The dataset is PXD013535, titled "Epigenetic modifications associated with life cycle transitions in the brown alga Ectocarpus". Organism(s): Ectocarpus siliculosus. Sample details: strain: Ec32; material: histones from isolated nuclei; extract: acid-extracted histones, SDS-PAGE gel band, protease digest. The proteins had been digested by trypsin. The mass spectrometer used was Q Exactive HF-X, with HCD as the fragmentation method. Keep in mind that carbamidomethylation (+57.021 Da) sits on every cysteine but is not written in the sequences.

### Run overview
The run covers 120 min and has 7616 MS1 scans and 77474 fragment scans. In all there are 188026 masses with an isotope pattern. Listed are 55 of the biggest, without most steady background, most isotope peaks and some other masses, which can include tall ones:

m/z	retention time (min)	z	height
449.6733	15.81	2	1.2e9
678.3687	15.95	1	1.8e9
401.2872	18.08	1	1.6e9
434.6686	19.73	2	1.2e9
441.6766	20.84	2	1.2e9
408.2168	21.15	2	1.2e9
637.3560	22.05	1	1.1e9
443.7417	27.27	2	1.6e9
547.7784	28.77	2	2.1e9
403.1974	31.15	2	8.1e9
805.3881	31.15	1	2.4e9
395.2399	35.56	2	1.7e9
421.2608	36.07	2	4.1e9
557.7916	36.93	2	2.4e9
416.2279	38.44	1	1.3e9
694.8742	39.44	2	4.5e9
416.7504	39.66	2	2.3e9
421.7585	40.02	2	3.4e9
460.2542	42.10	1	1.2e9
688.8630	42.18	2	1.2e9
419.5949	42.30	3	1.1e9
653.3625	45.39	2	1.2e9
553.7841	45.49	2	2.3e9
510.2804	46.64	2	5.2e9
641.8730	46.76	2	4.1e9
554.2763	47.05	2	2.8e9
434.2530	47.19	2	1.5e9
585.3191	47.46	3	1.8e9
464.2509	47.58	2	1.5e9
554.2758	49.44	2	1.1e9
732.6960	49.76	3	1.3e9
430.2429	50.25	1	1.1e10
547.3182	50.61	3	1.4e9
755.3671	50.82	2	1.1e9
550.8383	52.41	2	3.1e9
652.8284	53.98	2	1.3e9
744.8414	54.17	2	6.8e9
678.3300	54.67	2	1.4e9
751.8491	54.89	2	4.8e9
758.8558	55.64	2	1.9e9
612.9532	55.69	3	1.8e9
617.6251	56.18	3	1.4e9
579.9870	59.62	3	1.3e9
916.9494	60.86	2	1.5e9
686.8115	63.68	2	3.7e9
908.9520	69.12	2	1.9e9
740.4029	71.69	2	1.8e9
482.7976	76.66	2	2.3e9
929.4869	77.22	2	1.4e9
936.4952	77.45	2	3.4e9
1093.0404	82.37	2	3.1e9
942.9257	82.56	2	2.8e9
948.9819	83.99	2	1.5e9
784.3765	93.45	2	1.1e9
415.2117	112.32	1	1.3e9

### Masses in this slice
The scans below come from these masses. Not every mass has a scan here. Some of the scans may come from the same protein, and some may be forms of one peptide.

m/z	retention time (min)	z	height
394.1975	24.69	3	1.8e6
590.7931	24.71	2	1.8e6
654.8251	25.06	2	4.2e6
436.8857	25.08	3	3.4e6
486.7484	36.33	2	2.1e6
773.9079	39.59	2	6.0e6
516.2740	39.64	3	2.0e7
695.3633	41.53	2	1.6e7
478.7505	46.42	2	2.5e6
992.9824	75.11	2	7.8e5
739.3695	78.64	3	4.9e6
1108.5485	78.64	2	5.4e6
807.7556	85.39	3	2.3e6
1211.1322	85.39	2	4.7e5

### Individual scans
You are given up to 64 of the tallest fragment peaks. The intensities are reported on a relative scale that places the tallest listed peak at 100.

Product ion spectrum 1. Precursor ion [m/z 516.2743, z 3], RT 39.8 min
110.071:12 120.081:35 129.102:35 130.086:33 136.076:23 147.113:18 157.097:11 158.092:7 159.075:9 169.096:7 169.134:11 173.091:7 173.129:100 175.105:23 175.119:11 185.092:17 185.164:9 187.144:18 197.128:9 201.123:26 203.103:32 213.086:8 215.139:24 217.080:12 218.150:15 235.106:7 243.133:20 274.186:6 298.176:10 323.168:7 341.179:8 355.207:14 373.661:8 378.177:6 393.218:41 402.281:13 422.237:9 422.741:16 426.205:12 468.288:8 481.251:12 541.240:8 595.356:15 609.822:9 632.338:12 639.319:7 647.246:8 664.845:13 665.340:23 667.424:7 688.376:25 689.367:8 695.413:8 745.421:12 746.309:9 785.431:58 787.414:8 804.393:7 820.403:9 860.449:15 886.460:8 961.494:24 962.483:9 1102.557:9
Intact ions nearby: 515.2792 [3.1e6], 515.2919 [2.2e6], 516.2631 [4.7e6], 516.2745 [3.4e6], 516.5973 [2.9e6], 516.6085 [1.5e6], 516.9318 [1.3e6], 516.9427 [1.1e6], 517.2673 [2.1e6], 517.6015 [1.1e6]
Best candidate: TVQGTVTDLDDVRK
Probability: 0.99
Source protein: Flavine reductase (Esi_0035_0117, D7FYW5)
Fragment ions: 129.102 is y(1)-H2O | 130.086 is y(1)-NH3 | 147.113 is y(1) | 173.129 is a(2) | 201.123 is b(2) | 402.281 is y(3) | 481.251 is y(8)++ | 609.822 is y(11)++ | 632.338 is y(5) | 664.845 is y(12)-H2O++ | 665.340 is y(12)-NH3++ | 745.421 is y(6) | 860.449 is y(7) | 961.494 is y(8)

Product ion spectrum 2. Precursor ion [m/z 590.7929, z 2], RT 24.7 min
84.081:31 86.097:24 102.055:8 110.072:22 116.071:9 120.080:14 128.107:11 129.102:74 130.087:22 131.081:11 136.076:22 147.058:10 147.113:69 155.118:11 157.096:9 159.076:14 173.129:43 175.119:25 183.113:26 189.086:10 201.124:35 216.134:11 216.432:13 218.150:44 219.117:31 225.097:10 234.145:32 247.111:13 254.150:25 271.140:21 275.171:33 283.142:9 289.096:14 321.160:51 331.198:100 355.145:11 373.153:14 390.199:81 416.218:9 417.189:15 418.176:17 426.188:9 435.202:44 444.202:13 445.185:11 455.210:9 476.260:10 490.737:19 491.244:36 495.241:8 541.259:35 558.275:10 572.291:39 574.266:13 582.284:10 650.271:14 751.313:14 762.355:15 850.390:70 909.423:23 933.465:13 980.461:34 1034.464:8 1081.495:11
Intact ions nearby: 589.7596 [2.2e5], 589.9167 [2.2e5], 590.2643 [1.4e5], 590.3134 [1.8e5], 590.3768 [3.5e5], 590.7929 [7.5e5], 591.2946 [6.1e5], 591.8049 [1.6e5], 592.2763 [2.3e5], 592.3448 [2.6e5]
Best candidate: VTAFCRDPSK
Probability: 0.99
Source protein: Flavine reductase (Esi_0035_0117, D7FYW5)
Fragment ions: 84.081 is imm. K-NH3 | 120.080 is imm. F | 129.102 is y(1)-H2O | 130.087 is y(1)-NH3 | 147.113 is y(1) | 173.129 is a(2) | 183.113 is b(2)-H2O | 201.124 is b(2) | 216.134 is y(2)-H2O | 234.145 is y(2) | 254.150 is b(3)-H2O | 331.198 is y(3) | 417.189 is b(7)-NH3++ | 490.737 is y(8)++ | 541.259 is y(9)++ | 582.284 is prec-NH3++ | 762.355 is y(6) | 850.390 is b(7) | 909.423 is y(7) | 980.461 is y(8) | 1034.464 is b(9)

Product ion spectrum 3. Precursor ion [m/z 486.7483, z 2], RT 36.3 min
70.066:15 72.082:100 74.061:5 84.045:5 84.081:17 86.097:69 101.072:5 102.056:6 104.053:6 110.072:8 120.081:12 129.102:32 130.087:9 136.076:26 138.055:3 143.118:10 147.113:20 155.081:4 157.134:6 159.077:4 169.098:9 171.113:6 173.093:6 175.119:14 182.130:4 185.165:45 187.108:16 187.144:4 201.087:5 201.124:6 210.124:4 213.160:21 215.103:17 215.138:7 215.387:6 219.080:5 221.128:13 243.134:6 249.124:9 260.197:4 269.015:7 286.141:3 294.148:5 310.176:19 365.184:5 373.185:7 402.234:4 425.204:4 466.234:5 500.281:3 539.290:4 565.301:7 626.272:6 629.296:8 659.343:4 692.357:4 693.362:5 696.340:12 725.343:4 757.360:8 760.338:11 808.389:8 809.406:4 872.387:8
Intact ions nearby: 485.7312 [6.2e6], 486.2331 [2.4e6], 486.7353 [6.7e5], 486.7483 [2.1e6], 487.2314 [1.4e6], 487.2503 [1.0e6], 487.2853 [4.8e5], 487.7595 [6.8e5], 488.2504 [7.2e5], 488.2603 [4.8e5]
Best candidate: VLMYTAM[Oxidation]K
Probability: 0.99
Source protein: Flavine reductase (Esi_0035_0117, D7FYW5)
Fragment ions: 72.082 is imm. V | 74.061 is imm. T | 84.081 is imm. K-NH3 | 86.097 is imm. L/I | 104.053 is imm. M | 129.102 is y(1)-H2O | 130.087 is y(1)-NH3 | 136.076 is imm. Y | 147.113 is y(1) | 155.081 is int(TA-H2O) | 173.093 is int(TA) | 185.165 is a(2) | 213.160 is b(2) | 219.080 is int(AM[Oxidation]) | 294.148 is y(2) | 365.184 is y(3) | 402.234 is y(4)-CH4SO | 466.234 is y(4) | 565.301 is y(5)-CH4SO | 629.296 is y(5) | 696.340 is y(6)-CH4SO | 760.338 is y(6)

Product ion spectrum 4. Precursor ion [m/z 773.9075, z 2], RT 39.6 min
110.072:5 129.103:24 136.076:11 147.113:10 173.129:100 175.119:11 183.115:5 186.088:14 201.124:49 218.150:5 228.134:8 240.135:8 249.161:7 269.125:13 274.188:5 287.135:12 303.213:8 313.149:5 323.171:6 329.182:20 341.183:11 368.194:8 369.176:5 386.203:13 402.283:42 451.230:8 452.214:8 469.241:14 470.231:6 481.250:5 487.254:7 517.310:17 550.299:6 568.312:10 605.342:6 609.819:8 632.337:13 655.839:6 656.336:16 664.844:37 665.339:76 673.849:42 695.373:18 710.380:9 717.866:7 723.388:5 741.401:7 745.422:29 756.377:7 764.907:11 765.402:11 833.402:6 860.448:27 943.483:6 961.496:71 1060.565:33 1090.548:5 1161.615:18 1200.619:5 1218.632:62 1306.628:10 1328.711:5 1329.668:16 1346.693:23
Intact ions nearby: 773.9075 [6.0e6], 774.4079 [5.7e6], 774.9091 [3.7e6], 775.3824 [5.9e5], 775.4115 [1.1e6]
Same neutral mass as scan 1, in a different charge state and at about the same time. The peaks in common include that scan's y(1), y(3), y(5), y(6), y(7), y(8), y(8)++ and y(11)++.
Best candidate: TVQGTVTDLDDVRK
Probability: 0.99
Source protein: Flavine reductase (Esi_0035_0117, D7FYW5)
Fragment ions: 129.103 is y(1)-H2O | 147.113 is y(1) | 173.129 is a(2) | 183.115 is b(2)-H2O | 186.088 is int(QG) | 201.124 is b(2) | 228.134 is int(VQ) | 269.125 is int(QGT-H2O) | 287.135 is int(QGT) | 303.213 is y(2) | 329.182 is b(3) | 368.194 is b(4)-H2O | 369.176 is b(4)-NH3 | 386.203 is b(4) | 402.283 is y(3) | 469.241 is b(5)-H2O | 481.250 is y(8)++ | 487.254 is b(5) | 517.310 is y(4) | 568.312 is b(6)-H2O | 609.819 is y(11)++ | 632.337 is y(5) | 664.844 is y(12)-H2O++ | 665.339 is y(12)-NH3++ | 673.849 is y(12)++ | 723.388 is y(13)++ | 745.422 is y(6) | 764.907 is prec-H2O++ | 765.402 is prec-NH3++ | 860.448 is y(7) | 943.483 is y(8)-H2O | 961.496 is y(8) | 1060.565 is y(9) | 1161.615 is y(10) | 1200.619 is y(11)-H2O | 1218.632 is y(11) | 1329.668 is y(12)-NH3 | 1346.693 is y(12)

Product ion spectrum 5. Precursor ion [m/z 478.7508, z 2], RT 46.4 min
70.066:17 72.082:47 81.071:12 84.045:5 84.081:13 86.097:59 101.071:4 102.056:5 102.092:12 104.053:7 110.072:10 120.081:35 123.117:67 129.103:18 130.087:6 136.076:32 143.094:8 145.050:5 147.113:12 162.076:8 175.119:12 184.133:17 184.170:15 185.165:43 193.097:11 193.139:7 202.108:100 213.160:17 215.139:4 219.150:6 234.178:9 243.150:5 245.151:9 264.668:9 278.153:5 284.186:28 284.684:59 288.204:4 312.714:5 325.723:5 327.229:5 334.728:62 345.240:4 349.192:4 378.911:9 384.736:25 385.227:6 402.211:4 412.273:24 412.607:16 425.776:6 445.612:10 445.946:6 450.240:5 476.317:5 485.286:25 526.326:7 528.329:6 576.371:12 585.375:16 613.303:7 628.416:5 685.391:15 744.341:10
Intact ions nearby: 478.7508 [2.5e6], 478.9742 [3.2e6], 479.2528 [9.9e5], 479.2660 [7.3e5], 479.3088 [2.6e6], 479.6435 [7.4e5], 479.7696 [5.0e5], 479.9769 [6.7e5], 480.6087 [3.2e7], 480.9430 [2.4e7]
Against scan 3, this peptide measures about 15.99 Da lighter. Shared peaks include that scan's b(2) and y(1). Shifted by that mass: scan 3's y(2) to 278.153, y(3) to 349.192, y(4) to 450.240, y(5) to 613.303, y(6) to 744.341.
Best candidate: VLMYTAMK
Probability: 0.99
Source protein: Flavine reductase (Esi_0035_0117, D7FYW5)
Fragment ions: 72.082 is imm. V | 84.081 is imm. K-NH3 | 86.097 is imm. L/I | 104.053 is imm. M | 129.103 is y(1)-H2O | 130.087 is y(1)-NH3 | 136.076 is imm. Y | 147.113 is y(1) | 185.165 is a(2) | 213.160 is b(2) | 278.153 is y(2) | 349.192 is y(3) | 450.240 is y(4) | 613.303 is y(5) | 744.341 is y(6)

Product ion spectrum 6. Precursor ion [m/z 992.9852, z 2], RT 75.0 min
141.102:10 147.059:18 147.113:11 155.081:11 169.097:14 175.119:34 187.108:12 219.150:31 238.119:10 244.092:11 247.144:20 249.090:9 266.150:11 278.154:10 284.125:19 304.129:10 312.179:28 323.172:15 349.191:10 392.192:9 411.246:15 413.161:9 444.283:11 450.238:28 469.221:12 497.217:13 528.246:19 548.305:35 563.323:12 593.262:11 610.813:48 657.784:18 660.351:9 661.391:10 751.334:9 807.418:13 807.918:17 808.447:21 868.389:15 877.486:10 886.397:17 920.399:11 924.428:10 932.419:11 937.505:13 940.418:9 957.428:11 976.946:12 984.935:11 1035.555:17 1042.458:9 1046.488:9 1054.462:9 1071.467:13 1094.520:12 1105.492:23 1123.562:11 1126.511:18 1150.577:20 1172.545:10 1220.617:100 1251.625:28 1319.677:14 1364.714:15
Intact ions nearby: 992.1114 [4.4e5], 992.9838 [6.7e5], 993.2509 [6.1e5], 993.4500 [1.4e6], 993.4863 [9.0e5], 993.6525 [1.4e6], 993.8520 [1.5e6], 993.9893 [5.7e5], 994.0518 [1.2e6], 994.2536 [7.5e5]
Best candidate: DVGTTM[Oxidation]LTDGTSNIITAMK
Probability: 0.99
Source protein: Flavine reductase (Esi_0035_0117, D7FYW5)
Fragment ions: 147.113 is y(1) | 187.108 is a(2) | 278.154 is y(2) | 349.191 is y(3) | 450.238 is y(4) | 563.323 is y(5) | 877.486 is y(8) | 1035.555 is y(10) | 1150.577 is y(11) | 1251.625 is y(12) | 1364.714 is y(13)

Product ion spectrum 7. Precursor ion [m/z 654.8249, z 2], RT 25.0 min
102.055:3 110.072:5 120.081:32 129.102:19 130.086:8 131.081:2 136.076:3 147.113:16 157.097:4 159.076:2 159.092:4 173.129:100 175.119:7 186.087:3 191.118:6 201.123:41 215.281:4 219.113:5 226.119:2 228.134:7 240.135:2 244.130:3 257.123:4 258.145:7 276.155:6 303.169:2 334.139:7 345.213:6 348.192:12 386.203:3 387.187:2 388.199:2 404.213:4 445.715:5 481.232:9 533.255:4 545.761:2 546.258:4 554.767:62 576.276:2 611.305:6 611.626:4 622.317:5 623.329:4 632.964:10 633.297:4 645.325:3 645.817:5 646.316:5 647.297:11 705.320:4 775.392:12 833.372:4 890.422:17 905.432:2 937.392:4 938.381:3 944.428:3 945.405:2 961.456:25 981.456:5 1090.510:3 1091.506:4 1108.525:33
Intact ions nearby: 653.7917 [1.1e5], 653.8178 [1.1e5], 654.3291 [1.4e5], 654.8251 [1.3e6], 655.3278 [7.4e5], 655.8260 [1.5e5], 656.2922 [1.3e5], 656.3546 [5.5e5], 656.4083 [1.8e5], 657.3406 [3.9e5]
Best candidate: SIFADKNEQEK
Probability: 0.99
Source protein: Flavine reductase (Esi_0035_0117, D7FYW5)
Fragment ions: 102.055 is imm. E | 120.081 is imm. F | 129.102 is y(1)-H2O | 130.086 is y(1)-NH3 | 147.113 is y(1) | 173.129 is a(2) | 191.118 is int(FA-CO) | 201.123 is b(2) | 219.113 is int(FA) | 244.130 is int(DK) | 258.145 is y(2)-H2O | 276.155 is y(2) | 334.139 is int(FAD) | 348.192 is b(3) | 386.203 is y(3)-H2O | 387.187 is y(3)-NH3 | 388.199 is y(6)++ | 404.213 is y(3) | 445.715 is y(7)++ | 481.232 is y(8)++ | 533.255 is y(4) | 545.761 is y(9)-H2O++ | 546.258 is y(9)-NH3++ | 554.767 is y(9)++ | 611.305 is y(10)++ | 645.325 is b(6)-NH3 | 645.817 is prec-H2O++ | 646.316 is prec-NH3++ | 647.297 is y(5) | 775.392 is y(6) | 890.422 is y(7) | 905.432 is b(8) | 944.428 is y(8)-NH3 | 961.456 is y(8) | 1090.510 is y(9)-H2O | 1091.506 is y(9)-NH3 | 1108.525 is y(9)

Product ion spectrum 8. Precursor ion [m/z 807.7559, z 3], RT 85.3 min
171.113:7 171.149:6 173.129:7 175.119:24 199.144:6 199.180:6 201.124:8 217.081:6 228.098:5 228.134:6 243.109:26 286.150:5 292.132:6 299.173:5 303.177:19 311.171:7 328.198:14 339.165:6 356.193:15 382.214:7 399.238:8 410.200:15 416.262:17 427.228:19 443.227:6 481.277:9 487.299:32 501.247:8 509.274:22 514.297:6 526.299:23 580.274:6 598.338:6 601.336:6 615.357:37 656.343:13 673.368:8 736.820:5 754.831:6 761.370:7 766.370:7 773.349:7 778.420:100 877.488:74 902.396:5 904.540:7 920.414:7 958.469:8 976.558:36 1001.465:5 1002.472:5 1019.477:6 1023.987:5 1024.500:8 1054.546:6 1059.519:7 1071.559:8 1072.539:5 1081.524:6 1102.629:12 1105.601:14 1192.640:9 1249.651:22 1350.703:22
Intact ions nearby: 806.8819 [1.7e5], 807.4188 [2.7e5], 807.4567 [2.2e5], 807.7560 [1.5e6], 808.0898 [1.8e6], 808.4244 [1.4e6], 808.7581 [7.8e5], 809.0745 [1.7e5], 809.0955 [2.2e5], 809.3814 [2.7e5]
Best candidate: AGNIAVFGGNGLTGSEVVYQALQR
Probability: 0.99
Source protein: Flavine reductase (Esi_0035_0117, D7FYW5)
Fragment ions: 171.113 is int(AV) | 171.149 is int(VV-CO) | 175.119 is y(1) | 199.144 is int(VV) | 217.081 is int(SE) | 228.134 is int(NI) | 243.109 is b(3) | 286.150 is y(2)-NH3 | 292.132 is int(YQ) | 299.173 is int(NIA) | 303.177 is y(2) | 328.198 is a(4) | 339.165 is b(4)-NH3 | 356.193 is b(4) | 399.238 is y(3)-NH3 | 410.200 is b(5)-NH3 | 416.262 is y(3) | 427.228 is b(5) | 487.299 is y(4) | 509.274 is b(6)-NH3 | 526.299 is b(6) | 615.357 is y(5) | 656.343 is b(7)-NH3 | 673.368 is b(7) | 778.420 is y(6) | 877.488 is y(7) | 958.469 is b(11) | 976.558 is y(8) | 1071.559 is b(12) | 1105.601 is y(9) | 1192.640 is y(10) | 1249.651 is y(11) | 1350.703 is y(12)

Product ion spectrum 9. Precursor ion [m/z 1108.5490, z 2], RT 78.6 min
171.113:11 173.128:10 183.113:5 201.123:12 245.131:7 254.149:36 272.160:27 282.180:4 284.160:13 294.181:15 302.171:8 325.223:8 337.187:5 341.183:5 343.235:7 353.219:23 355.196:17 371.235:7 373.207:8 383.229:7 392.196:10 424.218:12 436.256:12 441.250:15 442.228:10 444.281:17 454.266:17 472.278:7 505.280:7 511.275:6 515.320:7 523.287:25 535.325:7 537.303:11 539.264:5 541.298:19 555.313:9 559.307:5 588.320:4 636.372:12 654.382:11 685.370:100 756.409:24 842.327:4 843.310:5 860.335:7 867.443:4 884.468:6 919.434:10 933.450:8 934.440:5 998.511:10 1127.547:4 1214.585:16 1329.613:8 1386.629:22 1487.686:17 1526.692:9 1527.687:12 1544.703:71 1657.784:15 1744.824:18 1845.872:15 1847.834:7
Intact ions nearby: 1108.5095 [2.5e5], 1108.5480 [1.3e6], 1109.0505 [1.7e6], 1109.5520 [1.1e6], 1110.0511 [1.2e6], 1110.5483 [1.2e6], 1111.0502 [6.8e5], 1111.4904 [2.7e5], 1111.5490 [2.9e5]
Best candidate: VATVTSIGTGDSENQAPFFFK
Probability: 0.99
Source protein: Flavine reductase (Esi_0035_0117, D7FYW5)
Fragment ions: 171.113 is b(2) | 173.128 is int(TV-CO) | 183.113 is int(TV-H2O) | 201.123 is int(TV) | 245.131 is int(PF) | 254.149 is b(3)-H2O | 272.160 is b(3) | 284.160 is int(TVT-H2O) | 294.181 is y(2) | 302.171 is int(TVT) | 343.235 is a(4) | 353.219 is b(4)-H2O | 371.235 is b(4) | 373.207 is int(ATVT) | 392.196 is int(PFF) | 424.218 is y(3)-NH3 | 441.250 is y(3) | 444.281 is a(5) | 454.266 is b(5)-H2O | 472.278 is b(5) | 539.264 is int(PFFF) | 541.298 is b(6)-H2O | 559.307 is b(6) | 588.320 is y(4) | 654.382 is b(7)-H2O | 685.370 is y(5) | 756.409 is y(6) | 867.443 is y(7)-NH3 | 884.468 is y(7) | 998.511 is y(8) | 1127.547 is y(9) | 1214.585 is y(10) | 1329.613 is y(11) | 1386.629 is y(12) | 1487.686 is y(13) | 1526.692 is y(14)-H2O | 1527.687 is y(14)-NH3 | 1544.703 is y(14) | 1657.784 is y(15) | 1744.824 is y(16) | 1845.872 is y(17)

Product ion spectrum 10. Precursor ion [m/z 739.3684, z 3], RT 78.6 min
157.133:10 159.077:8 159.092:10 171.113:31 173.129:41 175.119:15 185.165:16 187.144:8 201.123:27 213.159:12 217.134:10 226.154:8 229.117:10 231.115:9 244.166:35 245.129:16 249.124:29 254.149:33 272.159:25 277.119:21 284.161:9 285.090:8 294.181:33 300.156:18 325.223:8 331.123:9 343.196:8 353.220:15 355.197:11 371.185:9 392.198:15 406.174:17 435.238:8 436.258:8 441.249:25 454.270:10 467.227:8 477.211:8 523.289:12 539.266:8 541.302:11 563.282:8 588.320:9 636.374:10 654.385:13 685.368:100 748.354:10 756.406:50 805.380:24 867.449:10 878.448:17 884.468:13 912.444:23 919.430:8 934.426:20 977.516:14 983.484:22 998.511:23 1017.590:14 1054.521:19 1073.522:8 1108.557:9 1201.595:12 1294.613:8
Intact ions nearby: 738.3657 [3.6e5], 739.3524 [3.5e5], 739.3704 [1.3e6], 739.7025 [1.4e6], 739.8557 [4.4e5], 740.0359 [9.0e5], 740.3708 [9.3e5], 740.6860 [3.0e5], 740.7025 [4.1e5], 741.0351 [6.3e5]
Same neutral mass as scan 9, in a different charge state and at about the same time. Recurring here: that scan's b(3), y(2), y(3), y(4), y(5), y(6), y(7) and y(8).
Best candidate: VATVTSIGTGDSENQAPFFFK
Probability: 0.90
Source protein: Flavine reductase (Esi_0035_0117, D7FYW5)
Fragment ions: 159.077 is int(GT) | 171.113 is b(2) | 173.129 is int(TV-CO) | 201.123 is int(TV) | 217.134 is int(PF-CO) | 244.166 is a(3) | 245.129 is int(PF) | 254.149 is b(3)-H2O | 272.159 is b(3) | 294.181 is y(2) | 331.123 is int(SEN) | 353.220 is b(4)-H2O | 392.198 is int(PFF) | 441.249 is y(3) | 454.270 is b(5)-H2O | 539.266 is int(PFFF) | 541.302 is b(6)-H2O | 588.320 is y(4) | 654.385 is b(7)-H2O | 685.368 is y(5) | 756.406 is y(6) | 867.449 is y(7)-NH3 | 884.468 is y(7) | 998.511 is y(8)
Probably co-isolated: EFFAASDYFGVPK [z=2] - 277.119 is b(2) | 912.444 is y(8) | 983.484 is y(9) | 1054.521 is y(10) | 1201.595 is y(11)

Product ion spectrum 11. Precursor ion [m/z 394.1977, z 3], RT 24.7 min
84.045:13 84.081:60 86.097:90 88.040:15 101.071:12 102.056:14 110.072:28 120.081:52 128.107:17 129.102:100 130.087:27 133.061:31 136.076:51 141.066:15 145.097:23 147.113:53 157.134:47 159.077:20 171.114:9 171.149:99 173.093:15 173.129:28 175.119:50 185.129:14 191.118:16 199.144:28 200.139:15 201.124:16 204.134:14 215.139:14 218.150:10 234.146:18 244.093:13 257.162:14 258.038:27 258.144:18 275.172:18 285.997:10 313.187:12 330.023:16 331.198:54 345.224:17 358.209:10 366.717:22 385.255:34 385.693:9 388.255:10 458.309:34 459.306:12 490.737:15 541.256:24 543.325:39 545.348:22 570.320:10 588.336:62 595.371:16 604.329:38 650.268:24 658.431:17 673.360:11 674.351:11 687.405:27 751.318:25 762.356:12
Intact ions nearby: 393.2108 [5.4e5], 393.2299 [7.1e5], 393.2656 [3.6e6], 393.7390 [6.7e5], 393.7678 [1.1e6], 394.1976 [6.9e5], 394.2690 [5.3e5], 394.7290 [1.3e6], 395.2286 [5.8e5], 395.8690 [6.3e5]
Same neutral mass as scan 2, at another charge and at about the same time. Shared peaks include that scan's b(2), y(1), y(2), y(3), y(6), y(8)++ and y(9)++.
Best candidate: VTAFCRDPSK
Probability: 0.99
Source protein: Flavine reductase (Esi_0035_0117, D7FYW5)
Fragment ions: 84.081 is imm. K-NH3 | 88.040 is imm. D | 120.081 is imm. F | 129.102 is y(1)-H2O | 130.087 is y(1)-NH3 | 147.113 is y(1) | 173.129 is a(2) | 201.124 is b(2) | 234.146 is y(2) | 313.187 is y(3)-H2O | 331.198 is y(3) | 490.737 is y(8)++ | 541.256 is y(9)++ | 762.356 is y(6)

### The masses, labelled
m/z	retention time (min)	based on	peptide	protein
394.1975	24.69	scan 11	VTAFCRDPSK	Flavine reductase (D7FYW5)
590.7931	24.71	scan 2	VTAFCRDPSK	Flavine reductase (D7FYW5)
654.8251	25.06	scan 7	SIFADKNEQEK	Flavine reductase (D7FYW5)
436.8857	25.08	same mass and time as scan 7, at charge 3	SIFADKNEQEK	Flavine reductase (D7FYW5)
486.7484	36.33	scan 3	VLMYTAM[Oxidation]K	Flavine reductase (D7FYW5)
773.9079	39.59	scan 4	TVQGTVTDLDDVRK	Flavine reductase (D7FYW5)
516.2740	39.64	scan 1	TVQGTVTDLDDVRK	Flavine reductase (D7FYW5)
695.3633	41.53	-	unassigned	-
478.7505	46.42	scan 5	VLMYTAMK	Flavine reductase (D7FYW5)
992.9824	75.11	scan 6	DVGTTM[Oxidation]LTDGTSNIITAMK	Flavine reductase (D7FYW5)
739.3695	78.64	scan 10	VATVTSIGTGDSENQAPFFFK	Flavine reductase (D7FYW5)
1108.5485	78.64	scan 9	VATVTSIGTGDSENQAPFFFK	Flavine reductase (D7FYW5)
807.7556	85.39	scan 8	AGNIAVFGGNGLTGSEVVYQALQR	Flavine reductase (D7FYW5)
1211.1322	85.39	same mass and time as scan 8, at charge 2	AGNIAVFGGNGLTGSEVVYQALQR	Flavine reductase (D7FYW5)

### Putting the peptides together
- Scans 1, 2, 3, 4, 5, 6, 7, 8, 9, 10 and 11: 7 peptides of Flavine reductase (Esi_0035_0117, D7FYW5). These scans cover residues 40-63, 67-76, 99-112, 132-150 and 157-196 of its 284 residues.